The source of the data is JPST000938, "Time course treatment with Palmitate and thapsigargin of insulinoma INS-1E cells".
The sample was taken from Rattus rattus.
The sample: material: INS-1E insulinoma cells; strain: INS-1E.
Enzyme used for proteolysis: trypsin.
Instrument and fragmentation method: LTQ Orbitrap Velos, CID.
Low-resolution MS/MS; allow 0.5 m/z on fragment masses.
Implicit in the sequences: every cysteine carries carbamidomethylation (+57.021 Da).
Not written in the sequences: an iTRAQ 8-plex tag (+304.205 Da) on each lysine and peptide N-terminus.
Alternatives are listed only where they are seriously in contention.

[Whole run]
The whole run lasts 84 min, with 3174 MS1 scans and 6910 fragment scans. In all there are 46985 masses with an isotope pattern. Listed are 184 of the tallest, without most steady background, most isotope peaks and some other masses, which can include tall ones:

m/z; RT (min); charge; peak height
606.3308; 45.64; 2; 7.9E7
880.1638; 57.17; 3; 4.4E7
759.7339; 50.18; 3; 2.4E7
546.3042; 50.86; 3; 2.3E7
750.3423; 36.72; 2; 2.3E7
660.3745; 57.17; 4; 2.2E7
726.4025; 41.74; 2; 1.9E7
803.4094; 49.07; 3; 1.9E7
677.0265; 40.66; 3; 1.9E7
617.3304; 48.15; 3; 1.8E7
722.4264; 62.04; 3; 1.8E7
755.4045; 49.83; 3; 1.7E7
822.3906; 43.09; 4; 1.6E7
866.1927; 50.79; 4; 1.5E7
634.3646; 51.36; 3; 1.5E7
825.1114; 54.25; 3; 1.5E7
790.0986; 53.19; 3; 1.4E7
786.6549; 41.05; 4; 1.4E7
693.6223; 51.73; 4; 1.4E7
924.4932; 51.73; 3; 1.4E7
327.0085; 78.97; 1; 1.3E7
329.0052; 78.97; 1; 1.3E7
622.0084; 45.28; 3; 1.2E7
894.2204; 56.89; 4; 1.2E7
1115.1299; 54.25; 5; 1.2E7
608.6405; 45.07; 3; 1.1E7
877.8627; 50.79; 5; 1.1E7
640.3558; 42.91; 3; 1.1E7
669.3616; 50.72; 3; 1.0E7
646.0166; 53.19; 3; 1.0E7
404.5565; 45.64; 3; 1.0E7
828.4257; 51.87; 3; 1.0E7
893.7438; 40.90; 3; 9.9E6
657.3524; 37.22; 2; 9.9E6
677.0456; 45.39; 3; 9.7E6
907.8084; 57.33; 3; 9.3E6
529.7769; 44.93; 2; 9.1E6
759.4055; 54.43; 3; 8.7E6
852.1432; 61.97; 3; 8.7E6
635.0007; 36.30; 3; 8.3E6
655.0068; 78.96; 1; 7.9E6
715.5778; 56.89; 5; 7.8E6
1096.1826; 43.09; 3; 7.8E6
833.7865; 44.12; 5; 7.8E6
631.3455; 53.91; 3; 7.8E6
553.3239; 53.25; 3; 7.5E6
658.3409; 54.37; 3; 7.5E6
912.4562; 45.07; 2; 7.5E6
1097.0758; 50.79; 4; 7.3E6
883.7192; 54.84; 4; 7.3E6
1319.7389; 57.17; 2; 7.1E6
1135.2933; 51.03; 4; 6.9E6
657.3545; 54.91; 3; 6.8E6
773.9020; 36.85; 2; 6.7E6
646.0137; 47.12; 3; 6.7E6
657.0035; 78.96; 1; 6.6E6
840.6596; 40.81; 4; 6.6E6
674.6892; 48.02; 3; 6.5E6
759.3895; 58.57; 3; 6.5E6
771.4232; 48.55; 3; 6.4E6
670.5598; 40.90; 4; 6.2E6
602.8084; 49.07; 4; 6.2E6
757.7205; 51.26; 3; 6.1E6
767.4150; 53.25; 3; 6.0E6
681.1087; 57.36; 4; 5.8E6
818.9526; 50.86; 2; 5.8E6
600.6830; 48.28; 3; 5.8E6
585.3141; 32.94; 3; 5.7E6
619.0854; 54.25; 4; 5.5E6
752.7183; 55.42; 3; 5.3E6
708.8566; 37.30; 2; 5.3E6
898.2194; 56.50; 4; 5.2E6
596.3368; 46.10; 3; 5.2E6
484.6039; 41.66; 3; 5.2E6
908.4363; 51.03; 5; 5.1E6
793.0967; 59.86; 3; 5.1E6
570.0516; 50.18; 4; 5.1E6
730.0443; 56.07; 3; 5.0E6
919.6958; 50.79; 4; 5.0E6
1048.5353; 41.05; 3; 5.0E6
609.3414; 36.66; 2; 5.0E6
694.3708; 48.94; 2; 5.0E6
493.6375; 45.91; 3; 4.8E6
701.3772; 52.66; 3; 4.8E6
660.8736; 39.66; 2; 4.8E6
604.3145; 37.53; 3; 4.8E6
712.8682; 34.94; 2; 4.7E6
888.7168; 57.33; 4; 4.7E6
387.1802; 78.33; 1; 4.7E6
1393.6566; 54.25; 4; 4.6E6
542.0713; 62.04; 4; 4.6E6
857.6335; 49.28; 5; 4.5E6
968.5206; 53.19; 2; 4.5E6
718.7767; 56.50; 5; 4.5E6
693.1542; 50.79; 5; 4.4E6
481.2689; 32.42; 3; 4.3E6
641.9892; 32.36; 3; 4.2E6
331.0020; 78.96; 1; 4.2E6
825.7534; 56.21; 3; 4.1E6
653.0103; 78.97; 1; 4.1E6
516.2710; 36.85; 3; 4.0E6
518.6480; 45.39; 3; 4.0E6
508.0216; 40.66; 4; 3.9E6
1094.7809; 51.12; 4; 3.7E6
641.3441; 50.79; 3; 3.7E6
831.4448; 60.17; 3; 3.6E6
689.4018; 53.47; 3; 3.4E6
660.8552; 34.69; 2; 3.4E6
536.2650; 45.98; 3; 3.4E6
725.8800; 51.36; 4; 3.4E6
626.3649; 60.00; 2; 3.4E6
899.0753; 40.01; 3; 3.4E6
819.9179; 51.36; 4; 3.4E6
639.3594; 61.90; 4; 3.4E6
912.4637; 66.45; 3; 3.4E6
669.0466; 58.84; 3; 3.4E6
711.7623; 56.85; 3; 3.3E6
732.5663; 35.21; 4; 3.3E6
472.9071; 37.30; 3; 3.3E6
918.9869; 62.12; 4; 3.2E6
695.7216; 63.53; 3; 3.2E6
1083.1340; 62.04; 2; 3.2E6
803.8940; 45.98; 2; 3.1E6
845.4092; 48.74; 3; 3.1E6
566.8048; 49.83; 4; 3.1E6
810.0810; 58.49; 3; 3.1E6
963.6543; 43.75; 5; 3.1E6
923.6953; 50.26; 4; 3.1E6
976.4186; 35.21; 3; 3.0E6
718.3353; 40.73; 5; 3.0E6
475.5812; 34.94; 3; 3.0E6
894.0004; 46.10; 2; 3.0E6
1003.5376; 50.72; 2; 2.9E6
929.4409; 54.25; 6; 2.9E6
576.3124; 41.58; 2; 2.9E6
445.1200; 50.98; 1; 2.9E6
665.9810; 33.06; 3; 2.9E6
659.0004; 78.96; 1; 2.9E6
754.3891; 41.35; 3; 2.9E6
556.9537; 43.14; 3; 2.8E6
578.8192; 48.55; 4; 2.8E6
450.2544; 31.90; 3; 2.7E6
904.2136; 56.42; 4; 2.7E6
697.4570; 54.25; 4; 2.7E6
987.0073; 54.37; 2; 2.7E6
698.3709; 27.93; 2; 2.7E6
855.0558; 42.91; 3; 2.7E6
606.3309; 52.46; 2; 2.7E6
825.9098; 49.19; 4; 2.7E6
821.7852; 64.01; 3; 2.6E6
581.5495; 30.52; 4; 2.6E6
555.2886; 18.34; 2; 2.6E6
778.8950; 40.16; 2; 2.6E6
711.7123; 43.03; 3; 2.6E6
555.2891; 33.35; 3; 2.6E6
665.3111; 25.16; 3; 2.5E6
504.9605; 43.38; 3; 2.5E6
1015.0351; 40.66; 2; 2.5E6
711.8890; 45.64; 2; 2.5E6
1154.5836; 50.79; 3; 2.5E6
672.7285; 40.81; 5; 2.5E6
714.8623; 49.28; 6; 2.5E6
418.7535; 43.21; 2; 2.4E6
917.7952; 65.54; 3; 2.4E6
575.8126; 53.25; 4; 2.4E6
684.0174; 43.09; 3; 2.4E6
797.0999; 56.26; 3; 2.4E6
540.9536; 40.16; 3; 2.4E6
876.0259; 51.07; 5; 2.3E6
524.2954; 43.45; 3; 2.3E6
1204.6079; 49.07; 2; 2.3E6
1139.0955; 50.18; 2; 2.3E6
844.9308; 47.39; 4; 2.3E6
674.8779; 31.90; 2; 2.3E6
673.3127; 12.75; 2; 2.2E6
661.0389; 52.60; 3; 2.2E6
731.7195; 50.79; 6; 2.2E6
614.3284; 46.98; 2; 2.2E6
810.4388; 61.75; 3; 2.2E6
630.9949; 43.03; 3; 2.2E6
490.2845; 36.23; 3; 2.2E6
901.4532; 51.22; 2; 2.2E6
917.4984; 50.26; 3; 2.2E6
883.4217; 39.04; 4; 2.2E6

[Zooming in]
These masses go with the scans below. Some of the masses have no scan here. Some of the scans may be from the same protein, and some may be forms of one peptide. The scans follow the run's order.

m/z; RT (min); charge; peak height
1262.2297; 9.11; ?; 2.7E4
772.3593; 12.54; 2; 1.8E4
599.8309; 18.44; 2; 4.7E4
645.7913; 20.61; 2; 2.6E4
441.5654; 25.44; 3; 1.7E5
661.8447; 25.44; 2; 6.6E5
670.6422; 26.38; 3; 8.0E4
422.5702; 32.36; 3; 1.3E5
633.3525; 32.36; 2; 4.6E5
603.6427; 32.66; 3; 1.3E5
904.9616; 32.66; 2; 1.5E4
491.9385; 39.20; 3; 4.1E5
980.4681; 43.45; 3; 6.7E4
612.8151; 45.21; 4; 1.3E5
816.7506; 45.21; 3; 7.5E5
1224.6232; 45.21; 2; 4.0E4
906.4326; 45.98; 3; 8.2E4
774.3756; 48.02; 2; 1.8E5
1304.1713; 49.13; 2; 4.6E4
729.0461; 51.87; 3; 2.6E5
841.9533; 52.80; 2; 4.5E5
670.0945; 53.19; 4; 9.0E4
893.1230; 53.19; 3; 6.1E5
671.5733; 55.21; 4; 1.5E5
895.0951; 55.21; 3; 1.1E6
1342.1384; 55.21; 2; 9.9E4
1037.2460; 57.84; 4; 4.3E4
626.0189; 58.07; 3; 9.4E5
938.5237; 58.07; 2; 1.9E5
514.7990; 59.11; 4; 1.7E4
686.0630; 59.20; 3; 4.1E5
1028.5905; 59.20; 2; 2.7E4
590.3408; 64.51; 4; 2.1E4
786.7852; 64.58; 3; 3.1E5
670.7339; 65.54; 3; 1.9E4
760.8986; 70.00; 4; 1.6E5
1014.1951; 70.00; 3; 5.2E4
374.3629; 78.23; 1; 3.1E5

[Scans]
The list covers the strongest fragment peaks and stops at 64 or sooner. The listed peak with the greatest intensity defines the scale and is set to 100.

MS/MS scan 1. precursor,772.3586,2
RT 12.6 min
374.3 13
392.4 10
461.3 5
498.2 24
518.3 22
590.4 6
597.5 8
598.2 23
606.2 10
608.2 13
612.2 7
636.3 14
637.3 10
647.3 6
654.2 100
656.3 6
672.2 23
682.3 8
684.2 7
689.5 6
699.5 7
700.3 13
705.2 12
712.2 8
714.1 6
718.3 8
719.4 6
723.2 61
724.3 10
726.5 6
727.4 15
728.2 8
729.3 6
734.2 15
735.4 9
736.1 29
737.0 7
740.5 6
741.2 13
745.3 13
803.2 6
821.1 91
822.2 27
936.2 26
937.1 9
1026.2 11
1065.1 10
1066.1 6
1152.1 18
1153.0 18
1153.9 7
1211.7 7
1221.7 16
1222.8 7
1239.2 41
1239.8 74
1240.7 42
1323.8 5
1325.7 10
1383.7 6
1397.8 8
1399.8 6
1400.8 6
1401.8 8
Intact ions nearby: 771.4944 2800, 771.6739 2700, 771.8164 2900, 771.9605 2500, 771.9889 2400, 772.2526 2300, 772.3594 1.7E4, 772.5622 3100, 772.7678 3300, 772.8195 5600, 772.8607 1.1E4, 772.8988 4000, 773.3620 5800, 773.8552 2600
Peak assignments: {"y5+": 518.3, "y6+ +E": 647.3, "y7+ +S": 734.2, "y8+ +S": 821.1, "y9+ +D": 936.2, "y10+ +E": 1065.1, "y11+ +S": 1152.1, "b3+ +SSE": 608.2, "b4+ +D": 723.2, "b7+ +SSE": 1026.2, "y8-H2O+": 803.2, "b2-H2O+": 461.3, "b3-H2O+": 590.4, "b4-H2O+": 705.2, "b4+ M+1": 724.3, "y8+ M+1": 822.2, "y9+ M+1": 937.1, "y10+ M+1": 1066.1}
Assignment: SSEDSSENAASR 0.99

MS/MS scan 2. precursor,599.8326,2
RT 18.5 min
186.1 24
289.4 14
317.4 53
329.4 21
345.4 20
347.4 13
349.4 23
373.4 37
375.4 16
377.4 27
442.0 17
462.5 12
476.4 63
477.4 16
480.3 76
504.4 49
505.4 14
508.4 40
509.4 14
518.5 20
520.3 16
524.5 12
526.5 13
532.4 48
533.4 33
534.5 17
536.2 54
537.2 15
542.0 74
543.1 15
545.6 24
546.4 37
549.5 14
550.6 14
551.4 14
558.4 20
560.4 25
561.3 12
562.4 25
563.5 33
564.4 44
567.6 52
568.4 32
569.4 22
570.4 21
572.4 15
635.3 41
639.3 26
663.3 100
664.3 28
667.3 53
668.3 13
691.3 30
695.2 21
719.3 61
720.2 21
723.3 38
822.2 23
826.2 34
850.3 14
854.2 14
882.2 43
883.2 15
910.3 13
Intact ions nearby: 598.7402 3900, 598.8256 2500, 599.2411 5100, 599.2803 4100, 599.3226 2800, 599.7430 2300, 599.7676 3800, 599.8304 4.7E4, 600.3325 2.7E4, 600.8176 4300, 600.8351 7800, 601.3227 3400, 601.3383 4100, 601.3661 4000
Peak assignments: no assignments
Assignment: unidentified

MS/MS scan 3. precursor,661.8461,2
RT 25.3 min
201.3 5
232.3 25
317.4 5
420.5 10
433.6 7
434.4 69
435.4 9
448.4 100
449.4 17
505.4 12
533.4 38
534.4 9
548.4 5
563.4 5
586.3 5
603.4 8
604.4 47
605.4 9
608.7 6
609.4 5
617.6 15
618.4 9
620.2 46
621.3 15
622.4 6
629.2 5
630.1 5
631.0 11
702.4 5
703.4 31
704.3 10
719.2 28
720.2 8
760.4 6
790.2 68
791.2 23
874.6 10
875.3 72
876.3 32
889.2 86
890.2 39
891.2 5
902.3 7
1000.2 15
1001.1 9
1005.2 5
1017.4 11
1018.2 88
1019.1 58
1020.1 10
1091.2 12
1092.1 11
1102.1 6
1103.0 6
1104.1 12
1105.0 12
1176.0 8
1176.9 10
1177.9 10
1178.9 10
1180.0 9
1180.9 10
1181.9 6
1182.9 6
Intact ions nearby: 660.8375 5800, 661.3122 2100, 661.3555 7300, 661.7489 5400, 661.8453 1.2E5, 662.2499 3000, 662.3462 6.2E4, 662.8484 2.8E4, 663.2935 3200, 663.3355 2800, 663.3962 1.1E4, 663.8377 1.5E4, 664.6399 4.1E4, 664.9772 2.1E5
Peak assignments: {"y2+ +GR": 232.3, "y4+ +SE": 448.4, "y5+ +D": 563.4, "y6+ +G": 620.2, "y7+ +V": 719.2, "y8+ +A": 790.2, "y9+ +V": 889.2, "b1+ +E": 434.4, "b2+ +V": 533.4, "b3+ +A": 604.4, "b4+ +V": 703.4, "b5+ +G": 760.4, "b6+ +D": 875.3, "b3-H2O+": 586.3, "a2+": 505.4, "b1+ M+1": 435.4, "y4+ M+1": 449.4, "b2+ M+1": 534.4, "b3+ M+1": 605.4, "y6+ M+1": 621.3, "b4+ M+1": 704.3, "y7+ M+1": 720.2, "y8+ M+1": 791.2, "b6+ M+1": 876.3, "y9+ M+1": 890.2}
Assignment: EVAVGDSEGR 0.99

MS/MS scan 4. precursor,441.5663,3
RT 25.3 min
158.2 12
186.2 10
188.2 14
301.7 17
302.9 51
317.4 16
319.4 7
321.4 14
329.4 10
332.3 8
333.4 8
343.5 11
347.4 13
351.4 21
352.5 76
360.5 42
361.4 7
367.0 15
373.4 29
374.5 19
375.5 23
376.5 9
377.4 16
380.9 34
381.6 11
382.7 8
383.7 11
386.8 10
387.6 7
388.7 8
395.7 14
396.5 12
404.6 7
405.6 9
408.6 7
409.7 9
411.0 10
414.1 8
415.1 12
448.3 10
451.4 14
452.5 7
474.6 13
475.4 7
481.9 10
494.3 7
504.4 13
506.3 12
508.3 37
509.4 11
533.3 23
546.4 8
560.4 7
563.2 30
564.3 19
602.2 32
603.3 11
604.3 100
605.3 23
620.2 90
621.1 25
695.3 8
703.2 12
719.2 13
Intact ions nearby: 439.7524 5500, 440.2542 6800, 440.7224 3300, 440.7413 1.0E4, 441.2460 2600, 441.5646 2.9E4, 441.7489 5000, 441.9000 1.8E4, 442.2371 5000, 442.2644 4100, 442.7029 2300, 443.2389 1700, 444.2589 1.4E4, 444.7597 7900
The same neutral mass as scan 3, in a different charge state and at about the same time. Shared peaks include that scan's b2+, b3+, y4+, y5+, y6+ and y7+.
Peak assignments: {"y4+": 448.3, "y5+ +D": 563.2, "y6+ +G": 620.2, "y7+ +V": 719.2, "y7++": 360.5, "y8++ +A": 395.7, "b2+ +EV": 533.3, "b3+ +A": 604.3, "b5++ +VG": 380.9, "b7++ +DS": 481.9, "b8++ +E": 546.4, "b3+ M+1": 605.3, "y6+ M+1": 621.1}
Assignment: EVAVGDSEGR 0.99

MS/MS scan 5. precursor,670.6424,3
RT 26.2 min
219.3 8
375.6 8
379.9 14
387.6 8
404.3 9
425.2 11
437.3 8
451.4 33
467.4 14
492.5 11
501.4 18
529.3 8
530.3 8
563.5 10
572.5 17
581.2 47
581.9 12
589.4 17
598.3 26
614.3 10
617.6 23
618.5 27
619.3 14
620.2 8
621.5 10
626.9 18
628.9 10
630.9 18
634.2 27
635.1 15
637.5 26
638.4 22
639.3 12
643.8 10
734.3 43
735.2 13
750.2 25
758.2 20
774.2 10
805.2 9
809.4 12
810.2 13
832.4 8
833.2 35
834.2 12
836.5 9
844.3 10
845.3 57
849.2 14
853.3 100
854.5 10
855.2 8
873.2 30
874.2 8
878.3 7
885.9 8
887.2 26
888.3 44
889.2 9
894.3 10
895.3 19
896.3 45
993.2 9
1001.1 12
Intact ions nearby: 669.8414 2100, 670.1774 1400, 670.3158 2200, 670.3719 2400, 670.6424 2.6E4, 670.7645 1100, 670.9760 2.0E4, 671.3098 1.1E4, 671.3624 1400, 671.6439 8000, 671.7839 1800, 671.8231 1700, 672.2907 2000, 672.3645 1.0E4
Peak assignments: {"y1+ +K": 451.4, "y2+ +M[Dioxidation]": 614.3, "y3+ +C": 774.2, "y3++": 387.6, "y6++ +CQD": 589.4, "b4+": 734.3, "b5+ +V": 833.2, "b4+ M+1": 735.2, "b5+ M+1": 834.2}
Assignment: ANEDVCQDCM[Dioxidation]K 0.90

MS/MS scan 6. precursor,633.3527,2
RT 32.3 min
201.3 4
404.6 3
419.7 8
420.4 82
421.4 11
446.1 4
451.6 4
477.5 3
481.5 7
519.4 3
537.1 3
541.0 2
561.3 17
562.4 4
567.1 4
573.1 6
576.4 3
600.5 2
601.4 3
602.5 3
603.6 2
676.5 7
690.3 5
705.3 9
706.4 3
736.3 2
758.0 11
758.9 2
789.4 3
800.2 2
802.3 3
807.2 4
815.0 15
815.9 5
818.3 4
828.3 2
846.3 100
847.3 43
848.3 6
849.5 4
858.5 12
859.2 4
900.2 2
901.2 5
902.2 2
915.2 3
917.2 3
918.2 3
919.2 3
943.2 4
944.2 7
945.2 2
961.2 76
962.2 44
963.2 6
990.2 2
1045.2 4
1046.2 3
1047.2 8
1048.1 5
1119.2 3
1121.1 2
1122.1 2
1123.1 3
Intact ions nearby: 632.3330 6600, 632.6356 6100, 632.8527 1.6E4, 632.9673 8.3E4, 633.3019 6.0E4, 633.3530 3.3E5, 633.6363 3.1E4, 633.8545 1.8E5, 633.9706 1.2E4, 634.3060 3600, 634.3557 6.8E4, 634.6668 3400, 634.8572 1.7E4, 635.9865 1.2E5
Peak assignments: {"y5+": 561.3, "y6+ +E": 690.3, "y7+ +V": 789.4, "y8+ +G": 846.3, "b1+ +N[Deamidated]": 420.4, "b3+ +GV": 576.4, "b4+ +E": 705.3, "b5+ +L": 818.3, "y8-H2O+": 828.3, "b1+ M+1": 421.4, "y5+ M+1": 562.4, "b4+ M+1": 706.4, "y8+ M+1": 847.3}
Assignment: N[Deamidated]GVELTATR 0.99

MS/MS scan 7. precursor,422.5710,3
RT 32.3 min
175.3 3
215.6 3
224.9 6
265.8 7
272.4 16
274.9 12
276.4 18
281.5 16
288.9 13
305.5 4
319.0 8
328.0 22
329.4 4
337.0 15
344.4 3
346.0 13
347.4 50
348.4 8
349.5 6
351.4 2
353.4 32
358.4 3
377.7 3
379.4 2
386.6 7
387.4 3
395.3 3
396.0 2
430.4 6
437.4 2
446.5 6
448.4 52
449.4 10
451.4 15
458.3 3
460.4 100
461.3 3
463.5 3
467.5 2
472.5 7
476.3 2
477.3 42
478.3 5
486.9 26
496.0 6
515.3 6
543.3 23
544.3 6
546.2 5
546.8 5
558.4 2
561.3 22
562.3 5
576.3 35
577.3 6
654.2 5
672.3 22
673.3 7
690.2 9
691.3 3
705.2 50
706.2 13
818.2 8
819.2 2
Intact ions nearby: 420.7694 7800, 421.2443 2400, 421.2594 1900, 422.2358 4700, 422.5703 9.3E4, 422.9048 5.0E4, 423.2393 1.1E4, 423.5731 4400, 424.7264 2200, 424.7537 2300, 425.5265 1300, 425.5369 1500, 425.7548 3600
The same neutral mass as scan 6, in a different charge state and at about the same time. Recurring here: that scan's b3+, b4+, y5+ and y6+.
Peak assignments: {"y2+ +TR": 276.4, "y3+ +A": 347.4, "y4+ +T": 448.4, "y5+ +L": 561.3, "y5++": 281.5, "y6+ +E": 690.2, "y6++": 346.0, "y7++ +V": 395.3, "b2+ +N[Deamidated]G": 477.3, "b3+ +V": 576.3, "b3++": 288.9, "b4+ +E": 705.2, "b4++": 353.4, "b6++ +LT": 460.4, "y5-H2O+": 543.3, "b6-H2O++": 451.4, "b7-H2O++": 486.9, "y4+ M+1": 449.4, "b2+ M+1": 478.3, "y5-H2O+ M+1": 544.3, "y5+ M+1": 562.3, "b3+ M+1": 577.3, "y6+ M+1": 691.3, "b4+ M+1": 706.2}
Assignment: N[Deamidated]GVELTATR 0.98

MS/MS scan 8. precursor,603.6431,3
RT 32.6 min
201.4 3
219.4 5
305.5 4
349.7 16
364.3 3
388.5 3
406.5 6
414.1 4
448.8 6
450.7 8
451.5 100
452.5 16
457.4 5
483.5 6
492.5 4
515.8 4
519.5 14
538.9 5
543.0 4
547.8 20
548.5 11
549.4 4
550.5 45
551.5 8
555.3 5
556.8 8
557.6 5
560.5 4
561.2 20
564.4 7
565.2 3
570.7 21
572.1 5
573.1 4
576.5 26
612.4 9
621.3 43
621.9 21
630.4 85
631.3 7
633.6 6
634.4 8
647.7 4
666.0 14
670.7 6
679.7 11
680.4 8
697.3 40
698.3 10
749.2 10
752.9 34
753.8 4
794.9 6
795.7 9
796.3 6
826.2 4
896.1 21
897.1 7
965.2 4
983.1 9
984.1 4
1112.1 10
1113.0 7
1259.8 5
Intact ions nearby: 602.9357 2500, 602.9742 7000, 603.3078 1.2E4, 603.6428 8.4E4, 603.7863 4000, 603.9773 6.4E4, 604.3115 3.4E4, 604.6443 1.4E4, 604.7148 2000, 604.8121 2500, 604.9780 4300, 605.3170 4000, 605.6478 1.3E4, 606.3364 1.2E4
Peak assignments: {"y1+ +K": 451.5, "y2+ +V": 550.5, "y3+ +M[Oxidation]": 697.3, "y3++": 349.7, "y4+ +E": 826.2, "y5++ +S": 457.4, "b2+ +TL": 519.5, "b3+ +D": 634.4, "b4+ +D": 749.2, "b7++ +M[Oxidation]SE": 556.8, "b8++ +M[Oxidation]": 630.4, "b9++ +V": 679.7, "b7-H2O++": 547.8, "b8-H2O++": 621.3, "y1+ M+1": 452.5, "y2+ M+1": 551.5, "y3+ M+1": 698.3}
Assignment: TLDDM[Oxidation]SEM[Oxidation]VK 0.99

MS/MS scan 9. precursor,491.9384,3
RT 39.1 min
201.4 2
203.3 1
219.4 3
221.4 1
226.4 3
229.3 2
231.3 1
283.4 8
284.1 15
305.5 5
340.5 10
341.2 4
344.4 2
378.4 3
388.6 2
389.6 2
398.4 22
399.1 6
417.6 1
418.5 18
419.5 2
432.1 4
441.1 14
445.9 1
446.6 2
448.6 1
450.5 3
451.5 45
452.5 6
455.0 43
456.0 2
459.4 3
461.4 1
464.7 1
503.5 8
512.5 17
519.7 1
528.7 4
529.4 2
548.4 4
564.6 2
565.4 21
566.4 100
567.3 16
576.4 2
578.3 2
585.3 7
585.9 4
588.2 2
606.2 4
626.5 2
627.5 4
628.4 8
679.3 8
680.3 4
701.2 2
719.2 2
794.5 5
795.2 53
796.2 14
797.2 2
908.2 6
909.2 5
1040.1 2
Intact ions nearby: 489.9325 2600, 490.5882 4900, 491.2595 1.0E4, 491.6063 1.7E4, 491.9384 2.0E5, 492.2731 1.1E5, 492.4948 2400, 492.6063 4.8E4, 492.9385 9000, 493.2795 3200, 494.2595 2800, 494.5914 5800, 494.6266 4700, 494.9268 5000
Peak assignments: {"y1+ +K": 451.5, "y2+ +D": 566.4, "y2++": 284.1, "y3+ +L": 679.3, "y3++": 340.5, "y4+ +D": 794.5, "y6++ +M[Oxidation]D": 528.7, "b1+ +L": 418.5, "b2+ +M[Oxidation]": 565.4, "b2++": 283.4, "b4+ +DD": 795.2, "b5++ +L": 455.0, "b6++ +D": 512.5, "b1+ M+1": 419.5, "y1+ M+1": 452.5, "y2+ M+1": 567.3, "b4+ M+1": 796.2}
Assignment: LM[Oxidation]DDLDK 0.80; alternatively LM[Oxidation]DDIDK 0.20

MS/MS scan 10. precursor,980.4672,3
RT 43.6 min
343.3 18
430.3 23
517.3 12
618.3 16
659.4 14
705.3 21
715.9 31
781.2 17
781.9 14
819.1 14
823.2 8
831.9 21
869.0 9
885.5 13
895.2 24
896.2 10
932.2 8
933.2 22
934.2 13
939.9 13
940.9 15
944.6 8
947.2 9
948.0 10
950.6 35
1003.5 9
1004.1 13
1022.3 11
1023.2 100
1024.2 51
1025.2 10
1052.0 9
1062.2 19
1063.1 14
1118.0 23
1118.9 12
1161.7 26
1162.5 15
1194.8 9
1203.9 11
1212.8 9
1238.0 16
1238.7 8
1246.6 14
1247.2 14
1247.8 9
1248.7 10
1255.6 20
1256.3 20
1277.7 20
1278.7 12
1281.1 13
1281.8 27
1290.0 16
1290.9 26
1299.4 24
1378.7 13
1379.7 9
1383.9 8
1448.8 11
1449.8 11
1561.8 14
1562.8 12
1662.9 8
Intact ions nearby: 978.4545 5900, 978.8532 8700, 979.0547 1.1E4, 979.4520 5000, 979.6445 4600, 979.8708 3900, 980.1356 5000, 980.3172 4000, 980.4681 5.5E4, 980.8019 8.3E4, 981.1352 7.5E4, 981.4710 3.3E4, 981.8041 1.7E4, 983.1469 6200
Peak assignments: {"y3+ +PAR": 343.3, "y4+ +S": 430.3, "y5+ +S": 517.3, "y6+ +T": 618.3, "y7+ +S": 705.3, "y8+ +N": 819.1, "y9+ +N": 933.2, "y10+ +E": 1062.2, "y13+ +TSQ": 1378.7, "b5+": 895.2, "b11+": 1561.8, "b12+ +T": 1662.9, "b12++": 831.9, "b14++ +SQ": 939.9, "b15++ +E": 1004.1, "b17++ +NN": 1118.0, "b18++ +S": 1161.7, "b20++ +TS": 1255.6, "b21++ +S": 1299.4, "b16-H2O++": 1052.0, "b20-H2O++": 1246.6, "b21-H2O++": 1290.0, "y19++ or b6+": 1023.2, "b5+ M+1": 896.2, "y9+ M+1": 934.2, "y10+ M+1": 1063.1, "y13+ M+1": 1379.7, "b11+ M+1": 1562.8}
Assignment: EDSCVQPQSLLTSQENNSTSSPAR 0.99

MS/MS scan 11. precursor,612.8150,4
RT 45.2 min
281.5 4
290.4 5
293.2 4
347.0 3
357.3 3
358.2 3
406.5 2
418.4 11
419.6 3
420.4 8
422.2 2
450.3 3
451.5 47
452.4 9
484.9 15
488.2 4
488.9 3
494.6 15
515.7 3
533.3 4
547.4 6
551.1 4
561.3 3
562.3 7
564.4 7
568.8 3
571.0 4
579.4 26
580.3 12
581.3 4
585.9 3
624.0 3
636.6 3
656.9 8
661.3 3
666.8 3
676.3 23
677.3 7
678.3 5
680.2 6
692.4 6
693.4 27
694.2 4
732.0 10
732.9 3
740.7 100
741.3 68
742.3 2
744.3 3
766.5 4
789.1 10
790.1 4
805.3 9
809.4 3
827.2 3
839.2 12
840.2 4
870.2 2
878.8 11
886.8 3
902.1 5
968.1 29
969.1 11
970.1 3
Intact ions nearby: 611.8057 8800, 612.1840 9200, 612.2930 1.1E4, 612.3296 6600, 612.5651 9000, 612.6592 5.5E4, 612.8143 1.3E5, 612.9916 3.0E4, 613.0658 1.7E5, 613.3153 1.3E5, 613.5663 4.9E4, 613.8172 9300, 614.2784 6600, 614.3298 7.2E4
Peak assignments: {"y1+ +K": 451.5, "y2+ +Q": 579.4, "y8++": 656.9, "y10++ +PA": 741.3, "b1+ +I": 418.4, "b2+ +E": 547.4, "b4+ +EY": 839.2, "b5++ +E": 484.9, "b12++": 878.8, "y10-H2O++": 732.0, "b3+ or b9++": 676.3, "y11++ or b11-H2O++": 805.3, "b1+ M+1": 419.6, "y1+ M+1": 452.4, "y2+ M+1": 580.3, "b4+ M+1": 840.2}
Assignment: IEEYEPAQSM[Oxidation]EELQK 0.99

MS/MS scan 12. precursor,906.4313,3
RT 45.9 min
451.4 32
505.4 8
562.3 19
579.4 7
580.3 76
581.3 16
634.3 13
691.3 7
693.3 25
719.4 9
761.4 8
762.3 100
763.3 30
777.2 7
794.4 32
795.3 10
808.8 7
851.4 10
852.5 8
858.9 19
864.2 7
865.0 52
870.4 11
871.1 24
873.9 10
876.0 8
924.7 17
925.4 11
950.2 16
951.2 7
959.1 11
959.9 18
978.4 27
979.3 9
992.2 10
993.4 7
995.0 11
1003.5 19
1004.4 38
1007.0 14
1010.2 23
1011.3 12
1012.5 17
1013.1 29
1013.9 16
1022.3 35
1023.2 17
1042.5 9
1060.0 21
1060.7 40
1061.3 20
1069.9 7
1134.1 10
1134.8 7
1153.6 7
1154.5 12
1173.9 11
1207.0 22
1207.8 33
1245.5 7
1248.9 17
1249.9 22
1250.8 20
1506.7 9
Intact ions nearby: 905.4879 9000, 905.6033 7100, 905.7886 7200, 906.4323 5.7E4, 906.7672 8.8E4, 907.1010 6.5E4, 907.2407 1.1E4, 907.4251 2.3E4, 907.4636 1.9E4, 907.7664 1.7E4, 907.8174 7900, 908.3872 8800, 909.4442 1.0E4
Peak assignments: no assignments
Assignment: no confident match

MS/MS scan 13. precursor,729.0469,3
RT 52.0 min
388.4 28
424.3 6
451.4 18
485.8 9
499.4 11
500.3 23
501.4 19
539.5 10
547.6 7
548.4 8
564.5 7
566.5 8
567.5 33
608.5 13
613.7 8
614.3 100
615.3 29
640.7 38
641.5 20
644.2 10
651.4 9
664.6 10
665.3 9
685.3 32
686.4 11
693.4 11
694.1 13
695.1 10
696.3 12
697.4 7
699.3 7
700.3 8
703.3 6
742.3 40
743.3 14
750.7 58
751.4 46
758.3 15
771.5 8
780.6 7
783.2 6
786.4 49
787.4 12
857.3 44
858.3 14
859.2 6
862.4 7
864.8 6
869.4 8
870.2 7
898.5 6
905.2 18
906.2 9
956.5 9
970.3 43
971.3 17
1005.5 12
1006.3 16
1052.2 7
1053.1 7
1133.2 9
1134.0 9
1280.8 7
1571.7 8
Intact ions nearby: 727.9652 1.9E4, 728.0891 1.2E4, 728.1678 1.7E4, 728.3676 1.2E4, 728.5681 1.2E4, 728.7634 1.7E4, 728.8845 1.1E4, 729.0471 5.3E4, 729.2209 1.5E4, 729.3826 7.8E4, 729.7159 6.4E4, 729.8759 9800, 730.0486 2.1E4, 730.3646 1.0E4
Peak assignments: {"y5+": 614.3, "y6+ +A": 685.3, "y7+ +G": 742.3, "y8+ +Y": 905.2, "y9+ +M[Oxidation]": 1052.2, "y10++ +Y": 608.5, "y11++ +L": 664.6, "b2+ +QD": 548.4, "b4+ +PL": 758.3, "b5+ +V": 857.3, "b6+ +L": 970.3, "b6++": 485.8, "b7++ +Y": 567.5, "b8++ +M[Oxidation]": 640.7, "b10++ +YG": 750.7, "b11+ +A": 1571.7, "b11++": 786.4, "b14++ +PQD": 956.5, "b15++ +V": 1006.3, "y5+ M+1": 615.3, "y6+ M+1": 686.4, "y7+ M+1": 743.3, "b5+ M+1": 858.3, "y8+ M+1": 906.2, "b6+ M+1": 971.3}
Assignment: QDPLVLYM[Oxidation]YGAPQDVR 0.99

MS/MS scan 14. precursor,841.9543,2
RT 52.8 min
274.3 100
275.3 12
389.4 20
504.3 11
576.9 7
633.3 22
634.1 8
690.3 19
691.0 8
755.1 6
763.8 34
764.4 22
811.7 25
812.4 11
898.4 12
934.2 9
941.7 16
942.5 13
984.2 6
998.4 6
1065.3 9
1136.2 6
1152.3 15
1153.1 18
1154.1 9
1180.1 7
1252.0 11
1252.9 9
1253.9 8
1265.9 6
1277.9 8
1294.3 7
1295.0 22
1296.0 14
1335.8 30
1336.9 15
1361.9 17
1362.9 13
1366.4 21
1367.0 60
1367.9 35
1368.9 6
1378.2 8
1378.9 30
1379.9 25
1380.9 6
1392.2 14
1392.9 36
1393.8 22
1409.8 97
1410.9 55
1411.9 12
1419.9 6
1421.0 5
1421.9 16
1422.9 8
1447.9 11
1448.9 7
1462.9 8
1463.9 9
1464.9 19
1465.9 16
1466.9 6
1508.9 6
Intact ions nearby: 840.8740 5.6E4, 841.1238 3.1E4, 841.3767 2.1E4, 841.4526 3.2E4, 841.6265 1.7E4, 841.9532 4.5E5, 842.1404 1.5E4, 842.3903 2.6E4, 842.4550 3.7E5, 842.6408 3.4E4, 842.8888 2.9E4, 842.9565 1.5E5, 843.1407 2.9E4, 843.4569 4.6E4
Peak assignments: no assignments
Assignment: not identified

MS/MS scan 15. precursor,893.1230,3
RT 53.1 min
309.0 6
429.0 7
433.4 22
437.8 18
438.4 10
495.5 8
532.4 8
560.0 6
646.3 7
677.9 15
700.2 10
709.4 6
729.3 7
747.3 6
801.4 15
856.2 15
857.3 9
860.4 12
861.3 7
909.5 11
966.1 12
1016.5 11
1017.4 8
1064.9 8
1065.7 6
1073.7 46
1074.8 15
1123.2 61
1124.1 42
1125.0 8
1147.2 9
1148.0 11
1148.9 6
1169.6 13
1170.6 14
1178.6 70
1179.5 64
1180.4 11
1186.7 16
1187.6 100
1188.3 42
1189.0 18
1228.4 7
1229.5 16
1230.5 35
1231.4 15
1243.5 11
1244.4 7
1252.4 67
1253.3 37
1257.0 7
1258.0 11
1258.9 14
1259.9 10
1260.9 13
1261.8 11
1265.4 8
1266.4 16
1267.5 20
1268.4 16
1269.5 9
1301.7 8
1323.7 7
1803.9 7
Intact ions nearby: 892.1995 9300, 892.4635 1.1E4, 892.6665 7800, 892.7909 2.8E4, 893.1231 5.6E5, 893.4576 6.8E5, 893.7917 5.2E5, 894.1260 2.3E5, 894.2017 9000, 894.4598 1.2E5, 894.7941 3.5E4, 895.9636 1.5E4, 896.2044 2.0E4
Peak assignments: {"y5++": 309.0, "y7++ +EE": 437.8, "y8++ +D": 495.5, "y9++ +E": 560.0, "y12++ +VAE": 709.4, "y14++ +AI": 801.4, "y16++ +SE": 909.5, "y17++ +I": 966.1, "y18++ +T": 1016.5, "y19++ +N": 1073.7, "y20++ +V": 1123.2, "b1+ +Q": 433.4, "b2+ +V": 532.4, "b3+ +N": 646.3, "b4+ +T": 747.3, "b5+ +I": 860.4, "b9+": 1260.9, "b14+": 1803.9, "b20++": 1252.4, "y11-NH3+": 1301.7, "y12-H2O++": 700.2, "b4-H2O+": 729.3, "b5+ M+1": 861.3, "b9+ M+1": 1261.8}
Assignment: QVNTISEAIVAEEDEEGRLDR 0.99

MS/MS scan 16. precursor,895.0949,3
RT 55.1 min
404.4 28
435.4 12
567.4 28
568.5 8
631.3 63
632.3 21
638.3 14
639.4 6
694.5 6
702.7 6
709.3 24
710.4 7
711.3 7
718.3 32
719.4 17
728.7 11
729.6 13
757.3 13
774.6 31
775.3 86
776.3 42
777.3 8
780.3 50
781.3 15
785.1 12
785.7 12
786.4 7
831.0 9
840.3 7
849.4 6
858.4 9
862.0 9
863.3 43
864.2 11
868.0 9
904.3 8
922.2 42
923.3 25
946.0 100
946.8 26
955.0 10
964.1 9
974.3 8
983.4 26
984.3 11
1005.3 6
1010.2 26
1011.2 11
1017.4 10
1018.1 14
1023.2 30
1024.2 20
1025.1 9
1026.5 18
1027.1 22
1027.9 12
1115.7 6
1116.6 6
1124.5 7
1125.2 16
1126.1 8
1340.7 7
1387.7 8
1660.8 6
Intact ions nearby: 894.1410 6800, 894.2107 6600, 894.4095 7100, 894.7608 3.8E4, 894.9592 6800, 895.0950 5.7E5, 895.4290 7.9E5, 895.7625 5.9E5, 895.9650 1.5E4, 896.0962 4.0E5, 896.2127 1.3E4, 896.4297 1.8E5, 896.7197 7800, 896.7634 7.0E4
Peak assignments: {"y3+ +LM[Oxidation]R": 435.4, "y5+ +PV": 631.3, "y6+ +S": 718.3, "y7+ +G": 775.3, "y8+ +F": 922.2, "b2+ +VY": 567.4, "b3+ +A": 638.3, "b4+ +A": 709.3, "b5+ +A": 780.3, "b10+": 1387.7, "b10++": 694.5, "b11++ +C": 774.6, "b12+ +L": 1660.8, "b12++": 831.0, "b14++ +TF": 955.0, "b15++ +G": 983.4, "b16++ +S": 1027.1, "b18++ +PV": 1125.2, "y7-H2O+": 757.3, "b6-H2O+": 863.3, "b14-H2O++": 946.0, "b15-H2O++": 974.3, "b16-H2O++": 1018.1, "y9+ or y18++": 1023.2, "b2+ M+1": 568.5, "y5+ M+1": 632.3, "b3+ M+1": 639.4, "b4+ M+1": 710.4, "y6+ M+1": 719.4, "y7+ M+1": 776.3, "b5+ M+1": 781.3, "b6-H2O+ M+1": 864.2, "y8+ M+1": 923.3}
Assignment: VYAAATEDM[Oxidation]DCLTFGSPVLM[Oxidation]R 0.99

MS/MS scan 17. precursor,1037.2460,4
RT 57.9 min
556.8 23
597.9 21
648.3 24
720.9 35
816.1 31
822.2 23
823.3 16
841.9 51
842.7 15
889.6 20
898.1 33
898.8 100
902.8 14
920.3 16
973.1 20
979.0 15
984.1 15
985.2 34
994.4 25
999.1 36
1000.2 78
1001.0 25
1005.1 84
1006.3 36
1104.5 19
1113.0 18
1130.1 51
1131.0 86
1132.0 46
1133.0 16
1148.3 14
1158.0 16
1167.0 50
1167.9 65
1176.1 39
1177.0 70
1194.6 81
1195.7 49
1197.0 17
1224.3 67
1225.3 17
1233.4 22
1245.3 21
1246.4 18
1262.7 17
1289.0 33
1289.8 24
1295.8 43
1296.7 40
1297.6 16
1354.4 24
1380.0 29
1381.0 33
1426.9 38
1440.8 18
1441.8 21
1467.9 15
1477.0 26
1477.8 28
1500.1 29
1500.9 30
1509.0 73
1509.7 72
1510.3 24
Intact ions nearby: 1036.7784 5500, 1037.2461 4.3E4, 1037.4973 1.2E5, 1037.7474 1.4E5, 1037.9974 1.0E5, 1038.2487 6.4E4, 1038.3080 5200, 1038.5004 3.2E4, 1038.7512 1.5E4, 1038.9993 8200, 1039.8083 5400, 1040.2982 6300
Peak assignments: {"y11+": 1194.6, "y11++": 597.9, "y12+ +T": 1295.8, "y22++": 1176.1, "y28++": 1509.0, "b11+": 1440.8, "b21++": 1245.3, "b22++ +S": 1289.0, "b25++ +FQT": 1477.0, "y28-H2O++": 1500.1, "b25-H2O++": 1467.9, "y6+ or y12++": 648.3, "b19++ or b8+": 1131.0, "y11+ M+1": 1195.7}
Assignment: GQYYGGSLPNVNQIGSSSM[Oxidation]DLSFQTPFQSSGLDTSR 0.90

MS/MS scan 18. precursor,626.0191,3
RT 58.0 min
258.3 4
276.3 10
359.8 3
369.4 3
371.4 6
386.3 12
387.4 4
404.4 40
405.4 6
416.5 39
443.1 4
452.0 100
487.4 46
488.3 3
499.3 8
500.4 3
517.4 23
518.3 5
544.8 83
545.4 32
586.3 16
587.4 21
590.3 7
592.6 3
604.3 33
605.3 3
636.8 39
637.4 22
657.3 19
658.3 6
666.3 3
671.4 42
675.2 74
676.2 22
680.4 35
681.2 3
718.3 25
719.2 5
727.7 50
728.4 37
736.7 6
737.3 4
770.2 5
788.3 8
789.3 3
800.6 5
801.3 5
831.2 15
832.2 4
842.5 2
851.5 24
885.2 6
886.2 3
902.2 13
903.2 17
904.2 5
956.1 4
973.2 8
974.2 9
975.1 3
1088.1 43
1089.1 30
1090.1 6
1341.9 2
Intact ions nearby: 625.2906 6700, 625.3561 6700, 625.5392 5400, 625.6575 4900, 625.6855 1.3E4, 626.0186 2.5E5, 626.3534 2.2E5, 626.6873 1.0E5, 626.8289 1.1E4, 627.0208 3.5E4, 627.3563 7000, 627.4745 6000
Peak assignments: {"y2+ +TR": 276.3, "y3+ +Q": 404.4, "y4+ +L": 517.4, "y5+ +S": 604.3, "y6+ +A": 675.2, "y7+ +I": 788.3, "y8+ +D": 903.2, "y8++": 452.0, "y9+ +A": 974.2, "b3+ +DGL": 590.3, "b4+ +Q": 718.3, "b5+ +L": 831.2, "b6+ +A": 902.2, "b7++ +A": 487.4, "b8++ +D": 544.8, "b10++ +IA": 636.8, "b11++ +S": 680.4, "b12++ +L": 736.7, "b14++ +QT": 851.5, "y4-H2O+": 499.3, "y5-H2O+": 586.3, "y6-H2O+": 657.3, "b11-H2O++": 671.4, "b12-H2O++": 727.7, "b14-H2O++": 842.5, "y3+ M+1": 405.4, "y4-H2O+ M+1": 500.4, "y4+ M+1": 518.3, "y5+ M+1": 605.3, "y6+ M+1": 676.2, "b4+ M+1": 719.2, "y7+ M+1": 789.3, "b5+ M+1": 832.2, "y8+ M+1": 904.2, "y9+ M+1": 975.1}
Assignment: DGLQLAADIASLQTR 0.99

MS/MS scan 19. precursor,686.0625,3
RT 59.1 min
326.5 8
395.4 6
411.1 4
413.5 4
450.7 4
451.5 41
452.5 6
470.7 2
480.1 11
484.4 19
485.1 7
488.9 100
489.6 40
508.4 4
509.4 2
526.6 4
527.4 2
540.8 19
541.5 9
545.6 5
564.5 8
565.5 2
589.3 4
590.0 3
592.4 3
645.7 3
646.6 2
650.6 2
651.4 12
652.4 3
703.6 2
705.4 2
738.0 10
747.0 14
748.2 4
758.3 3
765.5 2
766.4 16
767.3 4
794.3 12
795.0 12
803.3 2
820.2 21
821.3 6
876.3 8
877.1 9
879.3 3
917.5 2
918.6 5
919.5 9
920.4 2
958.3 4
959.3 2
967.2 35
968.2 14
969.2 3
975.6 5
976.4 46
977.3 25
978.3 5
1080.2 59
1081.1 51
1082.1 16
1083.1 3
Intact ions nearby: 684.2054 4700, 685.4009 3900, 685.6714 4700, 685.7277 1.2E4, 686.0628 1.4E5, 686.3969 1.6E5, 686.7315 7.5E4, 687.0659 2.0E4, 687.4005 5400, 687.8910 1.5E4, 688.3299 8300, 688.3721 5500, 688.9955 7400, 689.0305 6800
Peak assignments: {"y1+ +K": 451.5, "y3+ +SL": 651.4, "y4+ +D": 766.4, "y5+ +I": 879.3, "y6+ +P": 976.4, "y6++": 488.9, "b4+": 705.4, "b5+ +D": 820.2, "b6+ +F": 967.2, "b6++": 484.4, "b7++ +I": 540.8, "b8++ +P": 589.3, "b9++ +I": 645.7, "b11++ +DS": 747.0, "b11-H2O++": 738.0, "b12-H2O++": 794.3, "y1+ M+1": 452.5, "y3+ M+1": 652.4, "y4+ M+1": 767.3, "b5+ M+1": 821.3, "b6+ M+1": 968.2, "y6+ M+1": 977.3}
Assignment: SEALDFIPIDSLK 0.99

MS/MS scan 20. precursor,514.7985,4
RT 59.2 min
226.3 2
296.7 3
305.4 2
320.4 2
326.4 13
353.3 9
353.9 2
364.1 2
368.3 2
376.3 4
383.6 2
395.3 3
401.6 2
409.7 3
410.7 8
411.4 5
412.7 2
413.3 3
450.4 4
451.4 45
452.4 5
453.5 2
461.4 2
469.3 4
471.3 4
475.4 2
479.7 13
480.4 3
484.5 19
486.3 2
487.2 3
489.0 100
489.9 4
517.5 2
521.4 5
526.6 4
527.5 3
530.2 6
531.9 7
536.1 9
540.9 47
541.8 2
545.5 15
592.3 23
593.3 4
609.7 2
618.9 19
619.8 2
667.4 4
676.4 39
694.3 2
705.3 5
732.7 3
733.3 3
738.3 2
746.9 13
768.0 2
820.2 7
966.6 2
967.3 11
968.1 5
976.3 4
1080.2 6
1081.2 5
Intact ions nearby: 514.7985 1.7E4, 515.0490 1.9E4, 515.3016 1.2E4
Same neutral mass as scan 19, in a different charge state and at about the same time. The peaks in common include that scan's b4+, b5+, b6+, b6++, b7++, b11++, y1+ and y6++.
Peak assignments: {"y1+ +K": 451.4, "y3++ +SL": 326.4, "y6++ +PID": 489.0, "y7++ +I": 545.5, "y8++ +F": 618.9, "y9++ +D": 676.4, "b3+ +SEA": 592.3, "b4+ +L": 705.3, "b4++": 353.3, "b5+ +D": 820.2, "b5++": 410.7, "b6+ +F": 967.3, "b6++": 484.5, "b7++ +I": 540.9, "b11++": 746.9, "y6-H2O++": 479.7, "a1+": 364.1, "y1+ M+1": 452.4, "b3+ M+1": 593.3, "b6+ M+1": 968.1}
Assignment: SEALDFIPIDSLK 0.99

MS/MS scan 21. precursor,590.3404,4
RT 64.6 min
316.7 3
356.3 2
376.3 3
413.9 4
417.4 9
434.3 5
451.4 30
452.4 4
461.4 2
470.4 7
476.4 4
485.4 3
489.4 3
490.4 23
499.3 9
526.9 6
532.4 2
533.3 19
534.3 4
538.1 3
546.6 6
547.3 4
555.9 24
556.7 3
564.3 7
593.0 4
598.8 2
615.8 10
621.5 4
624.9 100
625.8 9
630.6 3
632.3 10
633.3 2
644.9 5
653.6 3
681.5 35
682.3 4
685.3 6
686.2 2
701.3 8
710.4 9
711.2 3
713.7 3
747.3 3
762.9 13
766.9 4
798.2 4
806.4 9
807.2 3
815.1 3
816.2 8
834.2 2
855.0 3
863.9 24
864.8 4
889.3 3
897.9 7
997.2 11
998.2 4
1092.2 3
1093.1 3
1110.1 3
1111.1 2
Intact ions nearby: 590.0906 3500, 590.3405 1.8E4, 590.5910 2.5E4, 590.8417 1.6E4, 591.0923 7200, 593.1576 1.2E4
Peak assignments: {"y1+ +K": 451.4, "y2+ +I": 564.3, "y8++": 624.9, "y9++ +L": 681.5, "y10++ +Y": 762.9, "y12++ +DS": 863.9, "b2+ +EV": 533.3, "b3+ +V": 632.3, "b4+ +D": 747.3, "b6++ +SY": 499.3, "b7++ +L": 555.9, "b10++ +PVI": 710.4, "y8-H2O++": 615.8, "y11++ or a5+": 806.4, "y1+ M+1": 452.4, "b2+ M+1": 534.3, "b3+ M+1": 633.3}
Assignment: EVVDSYLPVILDM[Oxidation]IK 0.99

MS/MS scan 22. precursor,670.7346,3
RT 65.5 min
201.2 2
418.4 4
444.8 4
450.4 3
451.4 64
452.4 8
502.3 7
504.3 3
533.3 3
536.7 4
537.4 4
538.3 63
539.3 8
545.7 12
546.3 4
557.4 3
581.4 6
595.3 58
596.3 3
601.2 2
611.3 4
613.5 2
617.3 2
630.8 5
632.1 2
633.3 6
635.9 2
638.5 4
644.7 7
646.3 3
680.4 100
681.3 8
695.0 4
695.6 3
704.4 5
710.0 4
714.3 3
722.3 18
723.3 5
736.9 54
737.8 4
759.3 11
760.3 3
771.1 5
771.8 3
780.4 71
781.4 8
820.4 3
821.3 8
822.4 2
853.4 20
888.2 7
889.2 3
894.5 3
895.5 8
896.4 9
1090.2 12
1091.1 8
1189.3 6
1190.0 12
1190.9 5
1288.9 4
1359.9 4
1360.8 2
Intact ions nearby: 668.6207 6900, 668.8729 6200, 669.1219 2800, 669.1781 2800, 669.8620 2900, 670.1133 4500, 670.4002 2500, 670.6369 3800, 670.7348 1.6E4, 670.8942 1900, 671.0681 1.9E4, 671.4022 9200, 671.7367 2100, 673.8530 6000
Peak assignments: {"y1+ +K": 451.4, "y2+ +S": 538.3, "y4+ +AL": 722.3, "y5+ +V": 821.3, "b2+ +LD": 533.3, "b3+ +L": 646.3, "b4+ +I": 759.3, "b7+ +ESD": 1090.2, "b7++": 545.7, "b8++ +V": 595.3, "b9++ +V": 644.7, "b10++ +A": 680.4, "b11++ +L": 736.9, "b12++ +S": 780.4, "y3-H2O+": 633.3, "y4-H2O+": 704.4, "y1+ M+1": 452.4, "y2+ M+1": 539.3, "y4+ M+1": 723.3, "b4+ M+1": 760.3, "y5+ M+1": 822.4, "b7+ M+1": 1091.1}
Assignment: LDLIESDVVALSK 0.99

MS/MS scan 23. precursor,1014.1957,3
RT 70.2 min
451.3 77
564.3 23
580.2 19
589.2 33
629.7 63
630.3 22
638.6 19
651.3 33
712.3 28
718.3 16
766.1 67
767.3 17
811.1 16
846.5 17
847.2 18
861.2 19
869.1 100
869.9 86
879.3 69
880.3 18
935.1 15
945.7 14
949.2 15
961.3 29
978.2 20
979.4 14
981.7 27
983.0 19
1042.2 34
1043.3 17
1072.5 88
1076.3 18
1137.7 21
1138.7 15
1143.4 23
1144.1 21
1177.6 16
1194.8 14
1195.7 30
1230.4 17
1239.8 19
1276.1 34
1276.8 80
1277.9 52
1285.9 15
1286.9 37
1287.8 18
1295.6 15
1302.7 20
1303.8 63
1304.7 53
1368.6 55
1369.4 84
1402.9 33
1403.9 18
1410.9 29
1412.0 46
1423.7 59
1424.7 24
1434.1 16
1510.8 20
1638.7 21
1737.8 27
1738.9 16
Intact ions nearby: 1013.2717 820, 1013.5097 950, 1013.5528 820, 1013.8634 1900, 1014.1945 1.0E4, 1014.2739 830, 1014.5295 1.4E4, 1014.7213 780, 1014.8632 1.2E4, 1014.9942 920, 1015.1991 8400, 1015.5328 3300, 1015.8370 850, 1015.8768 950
Peak assignments: {"y1+ +K": 451.3, "y2+ +L": 564.3, "y3+ +S": 651.3, "y5+ +LD": 879.3, "y7+ +TY": 1143.4, "y8+ +C": 1303.8, "y9+ +V": 1402.9, "y14++": 983.0, "b3+ +VNA": 589.2, "b4+ +E": 718.3, "b7+ +GSV": 961.3, "b8+ +D": 1076.3, "b9+ +T": 1177.6, "b11+ +VF": 1423.7, "b11++": 712.3, "b12+ +S": 1510.8, "b13+ +Q": 1638.7, "b14+ +V": 1737.8, "b14++": 869.1, "b15++ +C": 949.2, "b19++": 1195.7, "b21++ +SL": 1295.6, "b13-H2O++": 811.1, "b17-H2O++": 1072.5, "y4+ or y10++": 766.1, "y5+ M+1": 880.3, "y8+ M+1": 1304.7, "y9+ M+1": 1403.9, "b11+ M+1": 1424.7, "b14+ M+1": 1738.9}
Assignment: VNAEGSVDTVFSQVCTYLDSLK 0.99

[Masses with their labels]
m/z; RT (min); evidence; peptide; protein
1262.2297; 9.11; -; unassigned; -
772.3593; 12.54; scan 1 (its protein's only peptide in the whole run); SSEDSSENAASR; Ncor1 (rests on one peptide)
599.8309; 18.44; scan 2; unassigned; -
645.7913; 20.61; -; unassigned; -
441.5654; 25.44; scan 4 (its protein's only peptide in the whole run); EVAVGDSEGR; Dync1i1 (rests on one peptide)
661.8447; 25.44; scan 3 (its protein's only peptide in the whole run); EVAVGDSEGR; Dync1i1 (rests on one peptide)
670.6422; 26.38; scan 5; ANEDVCQDCM[Dioxidation]K; Psap
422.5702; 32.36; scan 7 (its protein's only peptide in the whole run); N[Deamidated]GVELTATR; Nptn (rests on one peptide)
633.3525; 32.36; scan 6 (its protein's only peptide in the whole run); N[Deamidated]GVELTATR; Nptn (rests on one peptide)
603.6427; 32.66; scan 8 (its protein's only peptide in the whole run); TLDDM[Oxidation]SEM[Oxidation]VK; Ift81 (rests on one peptide)
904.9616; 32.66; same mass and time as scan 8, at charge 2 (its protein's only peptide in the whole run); TLDDM[Oxidation]SEM[Oxidation]VK; Ift81 (rests on one peptide)
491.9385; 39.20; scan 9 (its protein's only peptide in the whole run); LM[Oxidation]DDLDK (I or L uncertain); Camsap3 (rests on one peptide)
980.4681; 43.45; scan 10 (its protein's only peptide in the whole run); EDSCVQPQSLLTSQENNSTSSPAR; Cr1l (rests on one peptide)
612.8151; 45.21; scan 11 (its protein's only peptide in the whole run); IEEYEPAQSM[Oxidation]EELQK; Cemip2 (rests on one peptide)
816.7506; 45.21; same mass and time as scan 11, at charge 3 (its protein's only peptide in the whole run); IEEYEPAQSM[Oxidation]EELQK; Cemip2 (rests on one peptide)
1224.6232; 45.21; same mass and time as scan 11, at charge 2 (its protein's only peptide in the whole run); IEEYEPAQSM[Oxidation]EELQK; Cemip2 (rests on one peptide)
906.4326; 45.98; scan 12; unassigned; -
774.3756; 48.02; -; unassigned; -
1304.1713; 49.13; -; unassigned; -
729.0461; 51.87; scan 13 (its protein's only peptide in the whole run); QDPLVLYM[Oxidation]YGAPQDVR; Fgd4 (rests on one peptide)
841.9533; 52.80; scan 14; unassigned; -
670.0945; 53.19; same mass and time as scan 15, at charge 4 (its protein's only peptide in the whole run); QVNTISEAIVAEEDEEGRLDR; Znf830 (rests on one peptide)
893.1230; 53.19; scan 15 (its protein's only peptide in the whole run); QVNTISEAIVAEEDEEGRLDR; Znf830 (rests on one peptide)
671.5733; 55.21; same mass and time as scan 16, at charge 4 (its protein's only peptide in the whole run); VYAAATEDM[Oxidation]DCLTFGSPVLM[Oxidation]R; Fen1 (rests on one peptide)
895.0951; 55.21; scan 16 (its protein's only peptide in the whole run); VYAAATEDM[Oxidation]DCLTFGSPVLM[Oxidation]R; Fen1 (rests on one peptide)
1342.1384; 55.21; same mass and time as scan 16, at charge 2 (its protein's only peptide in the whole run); VYAAATEDM[Oxidation]DCLTFGSPVLM[Oxidation]R; Fen1 (rests on one peptide)
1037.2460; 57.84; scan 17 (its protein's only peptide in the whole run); GQYYGGSLPNVNQIGSSSM[Oxidation]DLSFQTPFQSSGLDTSR; Crtc1 (rests on one peptide)
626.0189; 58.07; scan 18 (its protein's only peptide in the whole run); DGLQLAADIASLQTR; Ccdc115 (rests on one peptide)
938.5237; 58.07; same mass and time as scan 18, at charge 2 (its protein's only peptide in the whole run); DGLQLAADIASLQTR; Ccdc115 (rests on one peptide)
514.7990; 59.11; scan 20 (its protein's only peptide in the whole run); SEALDFIPIDSLK; Knop1 (rests on one peptide)
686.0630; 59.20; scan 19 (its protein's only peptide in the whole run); SEALDFIPIDSLK; Knop1 (rests on one peptide)
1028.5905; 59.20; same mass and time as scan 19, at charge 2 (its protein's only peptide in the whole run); SEALDFIPIDSLK; Knop1 (rests on one peptide)
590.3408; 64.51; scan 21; EVVDSYLPVILDM[Oxidation]IK; Psap
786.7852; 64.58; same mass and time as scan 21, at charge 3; EVVDSYLPVILDM[Oxidation]IK; Psap
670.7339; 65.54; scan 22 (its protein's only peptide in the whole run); LDLIESDVVALSK; Efcab14 (rests on one peptide)
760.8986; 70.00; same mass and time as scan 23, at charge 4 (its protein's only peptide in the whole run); VNAEGSVDTVFSQVCTYLDSLK; Ak1 (rests on one peptide)
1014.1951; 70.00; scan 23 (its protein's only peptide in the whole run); VNAEGSVDTVFSQVCTYLDSLK; Ak1 (rests on one peptide)
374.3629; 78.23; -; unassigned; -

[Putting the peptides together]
- Scans 5 and 21: 2 peptides of Prosaposin (Psap, P10960, Rattus norvegicus). These scans cover residues 108-122 and 192-202 of its 554 residues.